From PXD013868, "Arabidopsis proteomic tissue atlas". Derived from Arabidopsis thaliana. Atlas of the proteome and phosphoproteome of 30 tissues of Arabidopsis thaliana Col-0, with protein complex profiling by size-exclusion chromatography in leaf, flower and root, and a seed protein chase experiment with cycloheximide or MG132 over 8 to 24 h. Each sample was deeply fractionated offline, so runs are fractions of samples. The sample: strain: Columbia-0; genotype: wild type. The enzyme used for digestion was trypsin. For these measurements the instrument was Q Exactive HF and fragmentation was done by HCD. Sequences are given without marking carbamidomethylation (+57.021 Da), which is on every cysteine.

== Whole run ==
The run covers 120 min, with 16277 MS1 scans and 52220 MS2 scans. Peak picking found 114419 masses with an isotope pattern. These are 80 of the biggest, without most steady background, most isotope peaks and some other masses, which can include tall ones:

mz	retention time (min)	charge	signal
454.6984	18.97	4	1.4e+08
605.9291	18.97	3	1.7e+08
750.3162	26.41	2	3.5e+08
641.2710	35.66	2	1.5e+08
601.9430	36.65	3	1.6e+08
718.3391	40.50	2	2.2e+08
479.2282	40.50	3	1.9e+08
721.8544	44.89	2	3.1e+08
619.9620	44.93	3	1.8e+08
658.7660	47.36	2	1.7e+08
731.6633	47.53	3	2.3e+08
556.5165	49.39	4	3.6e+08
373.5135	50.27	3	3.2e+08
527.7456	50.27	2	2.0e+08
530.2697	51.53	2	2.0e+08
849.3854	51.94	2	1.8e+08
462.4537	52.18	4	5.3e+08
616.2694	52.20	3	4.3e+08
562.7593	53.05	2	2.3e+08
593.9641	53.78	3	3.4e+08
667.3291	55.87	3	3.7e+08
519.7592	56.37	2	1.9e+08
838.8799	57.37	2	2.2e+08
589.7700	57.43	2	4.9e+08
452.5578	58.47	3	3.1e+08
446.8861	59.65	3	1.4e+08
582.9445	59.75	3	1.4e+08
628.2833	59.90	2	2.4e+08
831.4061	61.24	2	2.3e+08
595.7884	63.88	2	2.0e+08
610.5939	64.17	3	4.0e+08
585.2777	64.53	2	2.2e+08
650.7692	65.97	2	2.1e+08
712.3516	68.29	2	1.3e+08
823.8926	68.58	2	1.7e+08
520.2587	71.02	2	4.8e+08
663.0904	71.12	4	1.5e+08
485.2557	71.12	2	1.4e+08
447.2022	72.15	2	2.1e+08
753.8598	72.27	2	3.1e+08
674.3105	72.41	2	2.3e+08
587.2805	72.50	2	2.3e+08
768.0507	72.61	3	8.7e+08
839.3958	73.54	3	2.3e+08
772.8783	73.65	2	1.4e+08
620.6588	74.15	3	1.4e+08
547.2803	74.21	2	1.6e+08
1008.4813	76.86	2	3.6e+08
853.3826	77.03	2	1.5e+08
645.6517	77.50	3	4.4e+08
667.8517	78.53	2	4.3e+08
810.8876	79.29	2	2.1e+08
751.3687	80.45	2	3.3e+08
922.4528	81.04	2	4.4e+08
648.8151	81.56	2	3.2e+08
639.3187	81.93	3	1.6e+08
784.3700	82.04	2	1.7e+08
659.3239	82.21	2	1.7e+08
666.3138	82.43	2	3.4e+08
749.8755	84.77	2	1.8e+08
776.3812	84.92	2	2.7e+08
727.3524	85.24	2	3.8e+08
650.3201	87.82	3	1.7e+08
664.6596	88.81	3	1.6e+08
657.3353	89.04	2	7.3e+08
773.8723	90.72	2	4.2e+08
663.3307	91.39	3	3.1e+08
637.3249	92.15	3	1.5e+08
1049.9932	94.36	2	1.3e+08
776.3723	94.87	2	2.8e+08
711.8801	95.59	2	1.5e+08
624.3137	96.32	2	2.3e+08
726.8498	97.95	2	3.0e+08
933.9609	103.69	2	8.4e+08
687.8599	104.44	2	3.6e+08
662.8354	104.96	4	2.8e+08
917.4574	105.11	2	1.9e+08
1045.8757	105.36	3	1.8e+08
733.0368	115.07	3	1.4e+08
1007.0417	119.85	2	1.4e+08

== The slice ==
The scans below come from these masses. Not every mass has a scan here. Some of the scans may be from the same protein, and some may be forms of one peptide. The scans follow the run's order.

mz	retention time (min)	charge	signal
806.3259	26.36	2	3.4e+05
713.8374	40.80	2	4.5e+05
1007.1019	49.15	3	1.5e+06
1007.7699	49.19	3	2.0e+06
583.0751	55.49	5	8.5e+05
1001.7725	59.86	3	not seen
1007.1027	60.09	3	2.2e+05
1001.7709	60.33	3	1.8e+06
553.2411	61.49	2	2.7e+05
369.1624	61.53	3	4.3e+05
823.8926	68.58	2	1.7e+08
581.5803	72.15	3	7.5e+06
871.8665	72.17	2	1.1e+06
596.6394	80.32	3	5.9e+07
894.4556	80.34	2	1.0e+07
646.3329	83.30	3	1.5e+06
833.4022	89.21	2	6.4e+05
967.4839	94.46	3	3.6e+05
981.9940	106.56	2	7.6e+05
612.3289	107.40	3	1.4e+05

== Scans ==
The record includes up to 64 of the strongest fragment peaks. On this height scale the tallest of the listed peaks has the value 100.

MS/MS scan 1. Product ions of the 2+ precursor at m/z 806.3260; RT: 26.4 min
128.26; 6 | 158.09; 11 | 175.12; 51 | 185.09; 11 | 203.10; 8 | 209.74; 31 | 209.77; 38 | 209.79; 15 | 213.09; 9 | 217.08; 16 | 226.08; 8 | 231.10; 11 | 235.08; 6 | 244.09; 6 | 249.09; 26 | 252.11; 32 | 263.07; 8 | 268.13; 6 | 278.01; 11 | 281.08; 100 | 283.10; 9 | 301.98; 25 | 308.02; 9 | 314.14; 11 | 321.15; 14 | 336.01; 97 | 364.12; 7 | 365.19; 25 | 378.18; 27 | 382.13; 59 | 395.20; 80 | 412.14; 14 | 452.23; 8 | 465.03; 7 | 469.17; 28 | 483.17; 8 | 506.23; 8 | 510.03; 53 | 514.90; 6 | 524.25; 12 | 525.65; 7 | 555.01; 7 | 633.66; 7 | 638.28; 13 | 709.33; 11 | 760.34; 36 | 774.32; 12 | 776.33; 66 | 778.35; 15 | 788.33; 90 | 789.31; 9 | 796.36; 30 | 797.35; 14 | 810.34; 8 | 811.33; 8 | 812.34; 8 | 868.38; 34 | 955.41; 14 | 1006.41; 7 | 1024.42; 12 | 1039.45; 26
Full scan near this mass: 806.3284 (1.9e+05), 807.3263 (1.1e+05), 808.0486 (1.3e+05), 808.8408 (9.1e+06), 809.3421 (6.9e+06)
Peptide matches:
1. NHLSDTEASSSTTM[+15.9949]D (0.99)
Source protein: hypothetical protein (At2g45010, A0A178VV31)
Peak identities:
281.08: y2
382.13: y3
483.17: y4
252.11: b2
365.19: b3
452.23: b4
797.35: b7
868.38: b8
955.41: b9
217.08: y2-CH4SO
263.07: y2-H2O
364.12: y3-H2O
235.08: b2-NH3
1024.42: b10-H2O
774.32: precursor-CH4SO++

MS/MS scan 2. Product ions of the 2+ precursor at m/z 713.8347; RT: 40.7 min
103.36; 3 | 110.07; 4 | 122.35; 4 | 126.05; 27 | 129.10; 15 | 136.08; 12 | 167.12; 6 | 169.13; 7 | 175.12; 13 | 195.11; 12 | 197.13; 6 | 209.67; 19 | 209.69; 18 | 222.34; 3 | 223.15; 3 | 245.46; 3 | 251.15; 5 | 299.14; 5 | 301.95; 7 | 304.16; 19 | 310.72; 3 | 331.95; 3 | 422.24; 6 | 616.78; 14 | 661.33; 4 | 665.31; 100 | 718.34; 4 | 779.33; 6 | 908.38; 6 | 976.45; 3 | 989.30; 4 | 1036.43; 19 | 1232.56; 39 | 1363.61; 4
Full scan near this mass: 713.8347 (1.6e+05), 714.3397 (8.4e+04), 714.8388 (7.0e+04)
Peptide matches:
1. PPPVQEMNTEER (0.99)
Source protein: hypothetical protein (At2g45010, A0A178VV31)
Peak identities:
175.12: y1
304.16: y2
779.33: y6
908.38: y7
1036.43: y8
1232.56: y10
616.78: y10++
665.31: y11++
195.11: b2
976.45: b9-H2O
167.12: a2
169.13: int PV-CO
197.13: int PV
422.24: int PPVQ

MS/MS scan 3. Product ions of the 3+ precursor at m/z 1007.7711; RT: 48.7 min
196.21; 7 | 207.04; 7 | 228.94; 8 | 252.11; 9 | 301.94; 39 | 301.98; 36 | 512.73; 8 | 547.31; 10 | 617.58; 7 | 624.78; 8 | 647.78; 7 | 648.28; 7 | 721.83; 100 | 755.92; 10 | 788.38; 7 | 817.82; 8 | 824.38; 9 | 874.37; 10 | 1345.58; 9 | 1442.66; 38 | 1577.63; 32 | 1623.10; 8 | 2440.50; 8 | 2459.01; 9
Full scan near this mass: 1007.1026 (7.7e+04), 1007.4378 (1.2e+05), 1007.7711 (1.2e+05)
Peptide matches:
1. NHLSDTEASSSTTMDPPPVQEM[+15.9949]NTEER at M+2 (0.60)
Source protein: hypothetical protein (At2g45010, A0A178VV31), if the peptide is right
Peak identities:
624.78: y10++
1345.58: y11
1442.66: y12
721.83: y12++
252.11: b2
1577.63: b15
512.73: b10-H2O++

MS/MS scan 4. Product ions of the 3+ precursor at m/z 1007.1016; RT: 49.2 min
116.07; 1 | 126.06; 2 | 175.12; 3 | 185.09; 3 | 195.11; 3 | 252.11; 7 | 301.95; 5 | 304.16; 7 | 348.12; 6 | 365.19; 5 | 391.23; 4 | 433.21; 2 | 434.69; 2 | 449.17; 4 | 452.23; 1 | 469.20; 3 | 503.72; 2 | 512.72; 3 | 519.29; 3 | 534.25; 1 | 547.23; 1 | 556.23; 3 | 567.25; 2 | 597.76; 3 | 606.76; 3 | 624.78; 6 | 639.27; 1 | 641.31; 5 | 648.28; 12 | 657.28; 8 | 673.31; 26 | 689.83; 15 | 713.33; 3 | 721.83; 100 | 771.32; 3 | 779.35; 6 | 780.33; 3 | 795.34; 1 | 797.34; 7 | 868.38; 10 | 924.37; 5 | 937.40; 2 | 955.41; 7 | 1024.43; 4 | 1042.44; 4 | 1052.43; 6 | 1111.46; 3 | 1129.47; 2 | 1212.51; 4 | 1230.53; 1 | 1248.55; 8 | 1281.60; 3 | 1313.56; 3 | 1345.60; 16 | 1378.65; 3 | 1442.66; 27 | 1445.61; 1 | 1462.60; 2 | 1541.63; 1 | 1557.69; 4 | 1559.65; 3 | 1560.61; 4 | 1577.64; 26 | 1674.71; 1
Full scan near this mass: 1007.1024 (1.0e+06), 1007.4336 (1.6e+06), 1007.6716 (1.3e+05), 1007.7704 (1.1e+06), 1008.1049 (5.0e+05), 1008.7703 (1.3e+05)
Against scan 1, this peptide measures about 1407.65 Da heavier. Shared peaks include that scan's b2, b3, b4, b7, b8 and b9.
Peptide matches:
1. NHLSDTEASSSTTMDPPPVQEM[+15.9949]NTEER (0.99)
Source protein: hypothetical protein (At2g45010, A0A178VV31)
Peak identities:
175.12: y1
304.16: y2
433.21: y3
534.25: y4
795.34: y6
924.37: y7
1052.43: y8
1248.55: y10
624.78: y10++
1345.60: y11
673.31: y11++
1442.66: y12
721.83: y12++
1557.69: y13
779.35: y13++
252.11: b2
365.19: b3
452.23: b4
567.25: b5
797.34: b7
868.38: b8
434.69: b8++
955.41: b9
1042.44: b10
1129.47: b11
1230.53: b12
1462.60: b14
1577.64: b15
1674.71: b16
1281.60: y11-CH4SO
1378.65: y12-CH4SO
689.83: y12-CH4SO++
713.33: y12-NH3++
937.40: b9-H2O
469.20: b9-H2O++
1024.43: b10-H2O
512.72: b10-H2O++
1111.46: b11-H2O
556.23: b11-H2O++
1212.51: b12-H2O
606.76: b12-H2O++
1313.56: b13-H2O
657.28: b13-H2O++
1559.65: b15-H2O
1560.61: b15-NH3
195.11: int PP
348.12: int TMD
391.23: int PPPV
449.17: int TTMD
519.29: int PPPVQ

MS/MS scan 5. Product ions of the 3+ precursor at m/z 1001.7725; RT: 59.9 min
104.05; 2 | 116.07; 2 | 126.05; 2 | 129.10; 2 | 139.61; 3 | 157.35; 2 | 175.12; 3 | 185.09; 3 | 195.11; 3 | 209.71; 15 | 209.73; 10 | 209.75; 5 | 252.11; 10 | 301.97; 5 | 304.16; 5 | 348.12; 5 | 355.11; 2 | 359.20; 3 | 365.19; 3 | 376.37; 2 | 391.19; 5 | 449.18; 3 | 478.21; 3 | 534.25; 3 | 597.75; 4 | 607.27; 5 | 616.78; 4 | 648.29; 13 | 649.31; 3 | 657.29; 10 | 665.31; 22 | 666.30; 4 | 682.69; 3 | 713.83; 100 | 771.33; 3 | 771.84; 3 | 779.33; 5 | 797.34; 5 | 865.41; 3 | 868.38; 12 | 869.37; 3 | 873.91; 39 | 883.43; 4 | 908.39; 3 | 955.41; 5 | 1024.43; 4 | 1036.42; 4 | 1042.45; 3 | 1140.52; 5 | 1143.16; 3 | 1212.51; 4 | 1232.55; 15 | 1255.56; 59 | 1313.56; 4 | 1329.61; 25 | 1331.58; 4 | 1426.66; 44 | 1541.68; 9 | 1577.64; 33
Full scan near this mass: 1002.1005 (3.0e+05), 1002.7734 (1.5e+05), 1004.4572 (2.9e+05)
Compared with scan 4, this peptide measures about 15.99 Da lighter. Recurring here: that scan's b7, b8, b9, b10, b15, y1, y2 and y4. Shifted by that mass, divided by the ion's charge: scan 4's y7 to 908.39, y8 to 1036.42, y10 to 1232.55, y10++ to 616.78, y11 to 1329.61.
Peptide matches:
1. NHLSDTEASSSTTMDPPPVQEMNTEER (0.99)
Source protein: hypothetical protein (At2g45010, A0A178VV31)
Peak identities:
175.12: y1
304.16: y2
534.25: y4
648.29: y5
779.33: y6
908.39: y7
1036.42: y8
1232.55: y10
616.78: y10++
1329.61: y11
665.31: y11++
1426.66: y12
713.83: y12++
1541.68: y13
252.11: b2
365.19: b3
797.34: b7
868.38: b8
955.41: b9
478.21: b9++
1042.45: b10
1331.58: b13
1577.64: b15
1024.43: b10-H2O
1212.51: b12-H2O
1313.56: b13-H2O
657.29: b13-H2O++
195.11: int PP
348.12: int TMD
104.05: imm M

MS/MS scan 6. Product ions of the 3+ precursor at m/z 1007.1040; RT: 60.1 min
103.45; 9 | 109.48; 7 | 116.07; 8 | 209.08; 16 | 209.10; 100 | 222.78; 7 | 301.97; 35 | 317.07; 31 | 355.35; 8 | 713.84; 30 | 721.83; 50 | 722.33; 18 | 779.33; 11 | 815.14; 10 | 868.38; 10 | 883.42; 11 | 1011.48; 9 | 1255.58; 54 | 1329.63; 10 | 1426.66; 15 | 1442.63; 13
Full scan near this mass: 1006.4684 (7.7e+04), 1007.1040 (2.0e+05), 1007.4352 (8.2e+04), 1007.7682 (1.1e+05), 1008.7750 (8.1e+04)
Relative to scan 5, this peptide measures about 15.99 Da heavier. Shared peaks include that scan's b8, y6, y11, y12 and y12++.
Peptide matches:
1. NHLSDTEASSSTTM[+15.9949]DPPPVQEMNTEER (0.60)
Source protein: hypothetical protein (At2g45010, A0A178VV31), if the peptide is right
Peak identities:
779.33: y6
1329.63: y11
1426.66: y12
713.84: y12++
868.38: b8

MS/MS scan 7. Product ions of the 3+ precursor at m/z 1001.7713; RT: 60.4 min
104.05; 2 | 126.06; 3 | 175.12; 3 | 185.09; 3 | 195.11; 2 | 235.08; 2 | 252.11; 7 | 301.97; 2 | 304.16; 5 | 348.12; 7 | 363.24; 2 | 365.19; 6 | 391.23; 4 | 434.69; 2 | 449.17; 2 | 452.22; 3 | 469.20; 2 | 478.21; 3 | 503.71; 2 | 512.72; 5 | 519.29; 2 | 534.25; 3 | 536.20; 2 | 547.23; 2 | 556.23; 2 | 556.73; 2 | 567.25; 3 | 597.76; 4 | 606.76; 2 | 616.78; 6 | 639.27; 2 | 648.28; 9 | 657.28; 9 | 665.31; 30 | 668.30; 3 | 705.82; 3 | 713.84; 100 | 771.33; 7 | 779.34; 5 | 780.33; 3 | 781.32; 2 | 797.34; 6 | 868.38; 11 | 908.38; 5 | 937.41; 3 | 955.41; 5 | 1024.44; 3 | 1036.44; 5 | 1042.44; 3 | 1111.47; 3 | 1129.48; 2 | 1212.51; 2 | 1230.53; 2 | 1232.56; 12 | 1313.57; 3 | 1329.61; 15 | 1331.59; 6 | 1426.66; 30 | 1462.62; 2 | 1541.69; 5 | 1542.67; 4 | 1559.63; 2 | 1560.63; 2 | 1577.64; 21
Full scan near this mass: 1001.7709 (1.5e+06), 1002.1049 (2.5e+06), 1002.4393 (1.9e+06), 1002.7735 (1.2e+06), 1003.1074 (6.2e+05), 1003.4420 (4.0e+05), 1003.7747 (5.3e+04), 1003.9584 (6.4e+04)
Same precursor as scan 5. Shared peaks include scan 5's y8, y10, y10++, y11, y11++, y12, y12++ and y13.
Peptide matches:
1. NHLSDTEASSSTTMDPPPVQEMNTEER (0.99)
Source protein: hypothetical protein (At2g45010, A0A178VV31)
Peak identities:
175.12: y1
304.16: y2
534.25: y4
779.34: y6
908.38: y7
1036.44: y8
1232.56: y10
616.78: y10++
1329.61: y11
665.31: y11++
1426.66: y12
713.84: y12++
1541.69: y13
252.11: b2
365.19: b3
452.22: b4
567.25: b5
668.30: b6
797.34: b7
868.38: b8
434.69: b8++
955.41: b9
478.21: b9++
1042.44: b10
1129.48: b11
1230.53: b12
1462.62: b14
1577.64: b15
235.08: b2-NH3
937.41: b9-H2O
469.20: b9-H2O++
1024.44: b10-H2O
512.72: b10-H2O++
1111.47: b11-H2O
556.23: b11-H2O++
1212.51: b12-H2O
606.76: b12-H2O++
1313.57: b13-H2O
657.28: b13-H2O++
1559.63: b15-H2O
195.11: int PP
348.12: int TMD
391.23: int PPPV
449.17: int TTMD
519.29: int PPPVQ
104.05: imm M
556.73: b11-H2O++ iso1
1560.63: b15-H2O iso1

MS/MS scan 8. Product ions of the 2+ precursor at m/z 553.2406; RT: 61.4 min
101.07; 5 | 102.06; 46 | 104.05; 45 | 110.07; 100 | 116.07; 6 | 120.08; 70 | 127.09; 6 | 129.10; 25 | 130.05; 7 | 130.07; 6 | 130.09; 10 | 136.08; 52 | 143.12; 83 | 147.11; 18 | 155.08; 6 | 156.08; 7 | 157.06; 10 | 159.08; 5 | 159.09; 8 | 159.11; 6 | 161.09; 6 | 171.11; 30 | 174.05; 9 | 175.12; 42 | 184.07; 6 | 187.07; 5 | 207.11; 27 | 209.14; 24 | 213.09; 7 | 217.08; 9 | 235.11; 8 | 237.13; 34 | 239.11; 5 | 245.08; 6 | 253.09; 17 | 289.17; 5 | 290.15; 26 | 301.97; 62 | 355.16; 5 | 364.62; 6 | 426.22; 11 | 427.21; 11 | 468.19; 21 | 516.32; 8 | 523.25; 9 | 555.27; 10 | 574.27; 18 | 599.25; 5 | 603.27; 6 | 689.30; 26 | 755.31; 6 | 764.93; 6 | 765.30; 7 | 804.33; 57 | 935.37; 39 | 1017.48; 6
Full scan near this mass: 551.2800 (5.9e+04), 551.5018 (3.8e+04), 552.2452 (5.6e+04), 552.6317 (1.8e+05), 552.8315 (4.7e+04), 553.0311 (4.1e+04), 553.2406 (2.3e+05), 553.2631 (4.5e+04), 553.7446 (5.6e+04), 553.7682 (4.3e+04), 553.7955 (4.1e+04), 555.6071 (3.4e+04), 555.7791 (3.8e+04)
Peptide matches:
1. GLMDDFHDR (0.99)
Source protein: Serine carboxypeptidase-like 29 (SCPL29, Q949Q7)
Peak identities:
175.12: y1
290.15: y2
427.21: y3
574.27: y4
689.30: y5
804.33: y6
935.37: y7
468.19: y7++
171.11: b2
143.12: a2
253.09: int HD
104.05: imm M
110.07: imm H
120.08: imm F

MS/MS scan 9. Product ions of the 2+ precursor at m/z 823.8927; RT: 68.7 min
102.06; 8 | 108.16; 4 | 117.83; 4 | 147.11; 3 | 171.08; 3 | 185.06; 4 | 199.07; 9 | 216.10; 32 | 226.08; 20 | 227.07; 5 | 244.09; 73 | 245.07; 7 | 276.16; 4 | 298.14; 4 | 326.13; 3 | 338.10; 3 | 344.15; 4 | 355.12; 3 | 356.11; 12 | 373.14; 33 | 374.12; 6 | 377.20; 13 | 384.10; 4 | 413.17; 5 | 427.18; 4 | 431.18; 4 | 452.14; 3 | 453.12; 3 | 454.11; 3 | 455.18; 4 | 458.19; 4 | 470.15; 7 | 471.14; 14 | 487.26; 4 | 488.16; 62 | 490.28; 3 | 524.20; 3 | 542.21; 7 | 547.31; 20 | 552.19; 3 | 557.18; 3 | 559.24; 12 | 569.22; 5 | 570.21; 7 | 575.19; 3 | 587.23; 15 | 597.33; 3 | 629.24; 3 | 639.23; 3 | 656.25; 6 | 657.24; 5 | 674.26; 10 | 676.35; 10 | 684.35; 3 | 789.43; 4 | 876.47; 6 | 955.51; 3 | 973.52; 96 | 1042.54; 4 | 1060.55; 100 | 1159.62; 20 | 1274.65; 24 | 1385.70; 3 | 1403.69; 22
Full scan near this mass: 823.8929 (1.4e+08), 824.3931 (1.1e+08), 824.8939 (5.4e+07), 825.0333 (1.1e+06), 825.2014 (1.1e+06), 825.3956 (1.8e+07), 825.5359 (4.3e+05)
Peptide matches:
1. NEEDVSPSLEGLTEK (0.99)
Source protein: Probable steroid-binding protein 3 (MP3, Q9SK39)
Peak identities:
147.11: y1
276.16: y2
377.20: y3
490.28: y4
547.31: y5
676.35: y6
789.43: y7
876.47: y8
973.52: y9
487.26: y9++
1060.55: y10
1159.62: y11
1274.65: y12
1403.69: y13
244.09: b2
373.14: b3
488.16: b4
587.23: b5
674.26: b6
955.51: y9-H2O
1042.54: y10-H2O
226.08: b2-H2O
227.07: b2-NH3
355.12: b3-H2O
356.11: b3-NH3
470.15: b4-H2O
471.14: b4-NH3
569.22: b5-H2O
570.21: b5-NH3
656.25: b6-H2O
657.24: b6-NH3
216.10: a2
559.24: a5
326.13: int EDV-H2O
344.15: int EDV
374.12: int EED
431.18: int EDVS
102.06: imm E

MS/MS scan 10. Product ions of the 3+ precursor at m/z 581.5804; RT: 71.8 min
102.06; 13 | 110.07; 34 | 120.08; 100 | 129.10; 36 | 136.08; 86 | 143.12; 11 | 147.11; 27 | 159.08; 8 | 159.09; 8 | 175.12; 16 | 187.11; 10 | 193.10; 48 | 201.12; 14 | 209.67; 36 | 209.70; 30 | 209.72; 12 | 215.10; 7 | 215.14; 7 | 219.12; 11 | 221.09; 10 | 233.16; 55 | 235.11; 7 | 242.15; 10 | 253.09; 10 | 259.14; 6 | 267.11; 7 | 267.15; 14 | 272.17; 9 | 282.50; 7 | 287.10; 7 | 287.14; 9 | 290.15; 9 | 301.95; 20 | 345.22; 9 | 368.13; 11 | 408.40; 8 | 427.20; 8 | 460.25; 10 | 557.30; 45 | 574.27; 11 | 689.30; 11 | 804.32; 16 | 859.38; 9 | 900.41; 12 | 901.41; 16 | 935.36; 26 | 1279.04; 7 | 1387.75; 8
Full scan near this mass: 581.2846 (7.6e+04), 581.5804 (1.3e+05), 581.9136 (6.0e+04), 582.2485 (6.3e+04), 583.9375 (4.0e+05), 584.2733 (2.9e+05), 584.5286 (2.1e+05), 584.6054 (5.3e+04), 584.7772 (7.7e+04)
Relative to scan 8, this peptide measures about 637.25 Da heavier. Shared peaks include scan 8's y1, y2, y3, y4, y5, y6 and y7.
Peptide matches:
1. GYM[+15.9949]VGNGLMDDFHDR (0.99)
Source protein: Serine carboxypeptidase-like 29 (SCPL29, Q949Q7)
Peak identities:
175.12: y1
290.15: y2
427.20: y3
574.27: y4
689.30: y5
804.32: y6
935.36: y7
221.09: b2
368.13: b3
193.10: a2
253.09: int HD
110.07: imm H
120.08: imm F
136.08: imm Y

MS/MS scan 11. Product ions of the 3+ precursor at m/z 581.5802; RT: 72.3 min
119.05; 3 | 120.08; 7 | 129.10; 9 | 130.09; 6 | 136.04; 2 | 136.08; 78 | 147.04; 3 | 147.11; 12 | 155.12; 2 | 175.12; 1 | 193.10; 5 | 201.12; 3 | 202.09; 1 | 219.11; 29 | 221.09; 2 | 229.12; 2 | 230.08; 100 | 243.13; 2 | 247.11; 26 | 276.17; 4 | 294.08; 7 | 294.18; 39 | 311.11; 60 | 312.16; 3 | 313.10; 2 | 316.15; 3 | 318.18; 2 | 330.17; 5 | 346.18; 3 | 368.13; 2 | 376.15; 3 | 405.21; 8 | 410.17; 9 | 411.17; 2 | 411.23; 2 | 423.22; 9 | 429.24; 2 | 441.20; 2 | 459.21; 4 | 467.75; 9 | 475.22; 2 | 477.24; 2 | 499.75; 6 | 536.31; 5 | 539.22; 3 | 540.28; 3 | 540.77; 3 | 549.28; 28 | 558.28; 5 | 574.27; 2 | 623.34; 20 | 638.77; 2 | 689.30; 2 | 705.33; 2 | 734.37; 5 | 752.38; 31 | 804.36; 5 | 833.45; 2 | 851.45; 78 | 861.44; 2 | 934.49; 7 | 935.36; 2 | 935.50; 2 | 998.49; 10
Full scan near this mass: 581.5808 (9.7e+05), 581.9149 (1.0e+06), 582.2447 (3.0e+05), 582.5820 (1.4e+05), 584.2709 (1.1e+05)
The same precursor as scan 10. Shared peaks include scan 10's b2, b3, y1, y4, y5 and y7.
Peptide matches:
1. GYM[+15.9949]VGNGLMDDFHDR (0.98)
Source protein: Serine carboxypeptidase-like 29 (SCPL29, Q949Q7)
Peak identities:
175.12: y1
574.27: y4
689.30: y5
935.36: y7
638.77: y11++
459.21: y12+++
221.09: b2
368.13: b3
410.17: y3-NH3
193.10: a2
120.08: imm F
136.08: imm Y

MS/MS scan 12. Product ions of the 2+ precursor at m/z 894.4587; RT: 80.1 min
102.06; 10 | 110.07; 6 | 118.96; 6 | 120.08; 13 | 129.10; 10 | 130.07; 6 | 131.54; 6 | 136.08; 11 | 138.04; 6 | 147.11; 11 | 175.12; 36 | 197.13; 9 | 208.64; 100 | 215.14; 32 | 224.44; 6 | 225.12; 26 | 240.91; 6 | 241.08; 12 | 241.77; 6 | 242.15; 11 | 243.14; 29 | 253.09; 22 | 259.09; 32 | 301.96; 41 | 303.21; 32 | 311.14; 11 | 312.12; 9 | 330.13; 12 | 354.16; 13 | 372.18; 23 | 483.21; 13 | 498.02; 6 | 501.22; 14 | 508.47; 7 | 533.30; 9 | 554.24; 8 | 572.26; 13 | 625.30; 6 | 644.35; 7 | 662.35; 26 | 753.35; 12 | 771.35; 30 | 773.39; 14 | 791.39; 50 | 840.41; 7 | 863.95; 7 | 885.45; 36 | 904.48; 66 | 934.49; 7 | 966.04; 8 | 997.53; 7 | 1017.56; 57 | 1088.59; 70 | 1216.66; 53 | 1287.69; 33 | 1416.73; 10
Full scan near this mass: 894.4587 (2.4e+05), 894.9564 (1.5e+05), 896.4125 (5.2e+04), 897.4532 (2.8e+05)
Peptide matches:
1. ELEEAQALLEETEKR (0.99)
Source protein: Eukaryotic translation initiation factor 3 subunit A (TIF3A1, Q9LD55)
Peak identities:
175.12: y1
303.21: y2
533.30: y4
662.35: y5
791.39: y6
904.48: y7
1017.56: y8
1088.59: y9
1216.66: y10
1287.69: y11
644.35: y11++
1416.73: y12
773.39: y13++
243.14: b2
372.18: b3
501.22: b4
572.26: b5
771.35: b7
997.53: b9
225.12: b2-H2O
354.16: b3-H2O
483.21: b4-H2O
554.24: b5-H2O
753.35: b7-H2O
102.06: a1
215.14: a2
885.45: precursor-H2O++
241.08: int EE-H2O
259.09: int EE
312.12: int EEA-H2O
330.13: int EEA

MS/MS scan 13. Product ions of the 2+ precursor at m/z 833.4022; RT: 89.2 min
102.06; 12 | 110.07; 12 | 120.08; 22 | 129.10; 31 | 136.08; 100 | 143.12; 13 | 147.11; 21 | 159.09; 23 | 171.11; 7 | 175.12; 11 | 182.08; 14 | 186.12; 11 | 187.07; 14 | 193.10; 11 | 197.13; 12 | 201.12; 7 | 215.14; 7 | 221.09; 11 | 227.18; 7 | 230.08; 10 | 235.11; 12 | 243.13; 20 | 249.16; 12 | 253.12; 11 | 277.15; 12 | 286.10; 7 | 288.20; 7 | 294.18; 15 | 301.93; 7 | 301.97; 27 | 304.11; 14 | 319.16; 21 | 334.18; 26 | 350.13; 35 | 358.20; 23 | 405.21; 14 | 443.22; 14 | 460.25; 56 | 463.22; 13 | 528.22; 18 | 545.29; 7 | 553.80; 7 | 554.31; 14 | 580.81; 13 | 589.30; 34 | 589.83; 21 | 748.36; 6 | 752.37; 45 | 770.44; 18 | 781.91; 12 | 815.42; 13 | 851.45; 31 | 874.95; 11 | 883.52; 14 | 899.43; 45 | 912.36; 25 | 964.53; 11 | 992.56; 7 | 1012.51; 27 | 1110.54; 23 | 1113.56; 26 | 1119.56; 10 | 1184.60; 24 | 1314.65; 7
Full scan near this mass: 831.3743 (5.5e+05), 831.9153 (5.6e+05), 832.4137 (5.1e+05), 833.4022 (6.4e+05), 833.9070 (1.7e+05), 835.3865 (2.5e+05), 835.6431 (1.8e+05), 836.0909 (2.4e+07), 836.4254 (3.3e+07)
Peptide matches:
1. GYLM[+15.9949]ATLFYEPSTR at M+1 (0.99)
Source protein: Aspartate carbamoyltransferase, chloroplastic (PYRB, P49077)
Peak identities:
175.12: y1
460.25: y4
589.30: y5
899.43: y7
1012.51: y8
1113.56: y9
1184.60: y10
221.09: b2
334.18: b3
748.36: b7-H2O
193.10: a2
102.06: imm E
120.08: imm F
136.08: imm Y

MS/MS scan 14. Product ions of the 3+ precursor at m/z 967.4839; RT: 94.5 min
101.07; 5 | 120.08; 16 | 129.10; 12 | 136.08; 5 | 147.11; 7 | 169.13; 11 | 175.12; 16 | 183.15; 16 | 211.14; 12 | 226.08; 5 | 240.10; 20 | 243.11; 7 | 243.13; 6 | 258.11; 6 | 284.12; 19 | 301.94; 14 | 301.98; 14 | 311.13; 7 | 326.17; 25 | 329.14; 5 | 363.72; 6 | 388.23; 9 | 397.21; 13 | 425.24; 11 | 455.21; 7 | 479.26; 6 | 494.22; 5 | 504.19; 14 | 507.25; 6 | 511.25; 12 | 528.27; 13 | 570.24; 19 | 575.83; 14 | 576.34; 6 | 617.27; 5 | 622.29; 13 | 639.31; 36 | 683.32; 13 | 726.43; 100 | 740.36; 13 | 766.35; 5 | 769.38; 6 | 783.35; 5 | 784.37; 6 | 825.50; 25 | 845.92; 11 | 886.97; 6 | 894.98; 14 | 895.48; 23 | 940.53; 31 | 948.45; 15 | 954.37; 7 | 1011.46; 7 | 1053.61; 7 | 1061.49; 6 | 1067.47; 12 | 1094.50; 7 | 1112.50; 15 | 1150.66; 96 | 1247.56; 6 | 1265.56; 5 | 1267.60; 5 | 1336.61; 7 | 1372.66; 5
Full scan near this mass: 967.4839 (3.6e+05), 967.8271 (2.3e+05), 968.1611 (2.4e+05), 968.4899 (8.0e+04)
Peptide matches:
1. EQAPVEEDITPGELNQPIDVPQLNVR (0.90)
Source protein: hypothetical protein (At2g45010, A0A178VV31)
Peak identities:
175.12: y1
388.23: y3
726.43: y6
363.72: y6++
825.50: y7
940.53: y8
1053.61: y9
1150.66: y10
575.83: y10++
894.98: y16++
258.11: b2
329.14: b3
783.35: b7
1011.46: b9
1112.50: b10
240.10: b2-H2O
311.13: b3-H2O
507.25: b5-H2O
1094.50: b10-H2O
183.15: int PI-CO
211.14: int PI
243.11: int NQ
243.13: int EL
284.12: int PGE
326.17: int PVE
397.21: int APVE
425.24: int PIDV
455.21: int PVEE
511.25: int PGELN
570.24: int PVEED
639.31: int PGELNQ
683.32: int PVEEDI
101.07: imm Q
895.48: y16++ iso1

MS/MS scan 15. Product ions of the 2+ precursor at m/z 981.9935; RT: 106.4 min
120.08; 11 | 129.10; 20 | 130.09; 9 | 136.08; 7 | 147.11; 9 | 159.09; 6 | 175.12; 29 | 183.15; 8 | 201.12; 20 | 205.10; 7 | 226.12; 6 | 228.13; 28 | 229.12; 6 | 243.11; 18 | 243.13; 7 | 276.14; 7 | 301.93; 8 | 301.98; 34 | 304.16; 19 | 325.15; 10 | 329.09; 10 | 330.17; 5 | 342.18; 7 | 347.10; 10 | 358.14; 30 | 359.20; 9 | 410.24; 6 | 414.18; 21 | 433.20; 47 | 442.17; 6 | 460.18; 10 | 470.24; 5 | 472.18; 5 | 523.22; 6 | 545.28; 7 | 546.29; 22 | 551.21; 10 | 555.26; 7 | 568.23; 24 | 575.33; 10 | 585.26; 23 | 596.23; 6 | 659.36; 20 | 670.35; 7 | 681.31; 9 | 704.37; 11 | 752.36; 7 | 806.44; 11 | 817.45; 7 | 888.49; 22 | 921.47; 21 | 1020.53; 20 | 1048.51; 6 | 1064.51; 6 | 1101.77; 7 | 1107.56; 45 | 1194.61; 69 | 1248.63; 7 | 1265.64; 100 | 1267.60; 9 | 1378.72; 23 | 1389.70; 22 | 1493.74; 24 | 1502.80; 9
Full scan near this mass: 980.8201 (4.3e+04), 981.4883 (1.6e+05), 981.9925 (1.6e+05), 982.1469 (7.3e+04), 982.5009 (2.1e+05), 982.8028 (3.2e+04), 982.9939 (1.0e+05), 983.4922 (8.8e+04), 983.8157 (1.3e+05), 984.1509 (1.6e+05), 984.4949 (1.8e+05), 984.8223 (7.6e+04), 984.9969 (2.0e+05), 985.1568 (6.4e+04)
Peptide matches:
1. LNNQDIASSVDFLIEER (0.99)
Source protein: Uncharacterized protein (AN1_LOCUS7734, A0A654EXL2)
Peak identities:
175.12: y1
304.16: y2
433.20: y3
546.29: y4
806.44: y6
921.47: y7
1020.53: y8
1107.56: y9
1194.61: y10
1265.64: y11
1378.72: y12
1493.74: y13
228.13: b2
342.18: b3
470.24: b4
585.26: b5
545.28: y9-H2O++
325.15: b3-NH3
568.23: b5-NH3
752.36: b7-NH3
201.12: int DI-CO
229.12: int DI
243.11: int NQ
243.13: int IE
358.14: int NQD
472.18: int NNQD
120.08: imm F

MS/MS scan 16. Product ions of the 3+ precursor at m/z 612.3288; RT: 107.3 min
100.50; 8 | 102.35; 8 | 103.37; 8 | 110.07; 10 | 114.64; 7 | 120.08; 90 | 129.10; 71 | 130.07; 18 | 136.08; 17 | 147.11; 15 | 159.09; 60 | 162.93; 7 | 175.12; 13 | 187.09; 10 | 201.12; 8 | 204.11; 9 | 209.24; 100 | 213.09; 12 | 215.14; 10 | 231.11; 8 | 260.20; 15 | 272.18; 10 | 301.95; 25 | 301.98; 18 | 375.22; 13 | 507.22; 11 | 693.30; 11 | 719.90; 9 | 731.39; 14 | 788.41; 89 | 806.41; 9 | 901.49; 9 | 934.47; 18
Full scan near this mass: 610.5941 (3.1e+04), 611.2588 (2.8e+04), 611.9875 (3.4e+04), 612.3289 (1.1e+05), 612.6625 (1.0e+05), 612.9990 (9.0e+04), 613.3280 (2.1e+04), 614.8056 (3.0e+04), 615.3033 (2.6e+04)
Peptide matches:
1. LKPDFFWLGGGEIDLK (0.90)
Source protein: hypothetical protein (AT9943_LOCUS15796, A0A7G2F192)
Peak identities:
147.11: y1
260.20: y2
375.22: y3
731.39: y7
788.41: y8
901.49: y9
934.47: b7
129.10: y1-H2O
213.09: int PD
693.30: int PDFFW
120.08: imm F
159.09: imm W

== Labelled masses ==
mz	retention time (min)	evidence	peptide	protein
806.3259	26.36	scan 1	NHLSDTEASSSTTM[+15.9949]D	hypothetical protein (A0A178VV31)
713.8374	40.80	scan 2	PPPVQEMNTEER	hypothetical protein (A0A178VV31)
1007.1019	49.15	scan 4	NHLSDTEASSSTTMDPPPVQEM[+15.9949]NTEER	hypothetical protein (A0A178VV31)
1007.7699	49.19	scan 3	NHLSDTEASSSTTMDPPPVQEM[+15.9949]NTEER at M+2 (uncertain)	hypothetical protein (A0A178VV31), if the peptide is right
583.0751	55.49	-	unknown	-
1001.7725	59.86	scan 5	NHLSDTEASSSTTMDPPPVQEMNTEER	hypothetical protein (A0A178VV31)
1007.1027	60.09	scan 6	NHLSDTEASSSTTM[+15.9949]DPPPVQEMNTEER (uncertain)	hypothetical protein (A0A178VV31), if the peptide is right
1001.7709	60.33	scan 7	NHLSDTEASSSTTMDPPPVQEMNTEER	hypothetical protein (A0A178VV31)
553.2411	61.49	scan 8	GLMDDFHDR	SCPL29
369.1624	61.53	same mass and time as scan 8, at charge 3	GLMDDFHDR	SCPL29
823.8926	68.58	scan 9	NEEDVSPSLEGLTEK	MP3
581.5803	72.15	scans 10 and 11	GYM[+15.9949]VGNGLMDDFHDR	SCPL29
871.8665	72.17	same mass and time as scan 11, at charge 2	GYM[+15.9949]VGNGLMDDFHDR	SCPL29
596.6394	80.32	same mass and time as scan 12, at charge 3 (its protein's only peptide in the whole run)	ELEEAQALLEETEKR	TIF3A1 (rests on one peptide)
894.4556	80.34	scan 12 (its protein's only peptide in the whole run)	ELEEAQALLEETEKR	TIF3A1 (rests on one peptide)
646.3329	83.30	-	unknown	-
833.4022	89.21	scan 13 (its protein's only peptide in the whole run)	GYLM[+15.9949]ATLFYEPSTR at M+1	PYRB (rests on one peptide)
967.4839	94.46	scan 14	EQAPVEEDITPGELNQPIDVPQLNVR	hypothetical protein (A0A178VV31)
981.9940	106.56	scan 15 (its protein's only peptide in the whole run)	LNNQDIASSVDFLIEER	Uncharacterized protein (A0A654EXL2) (rests on one peptide)
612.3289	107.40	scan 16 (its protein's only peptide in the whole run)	LKPDFFWLGGGEIDLK	hypothetical protein (A0A7G2F192) (rests on one peptide)

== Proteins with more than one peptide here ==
- Scans 1, 2, 4, 5, 7 and 14: 4 peptides of hypothetical protein (At2g45010, A0A178VV31). These scans cover residues 16-41 and 192-218 of its 244 residues. Scans 3 and 6 may belong here too.
- Scans 8, 10 and 11: 2 peptides of Serine carboxypeptidase-like 29 (SCPL29, Q949Q7). These scans cover residues 215-229 of its 479 residues.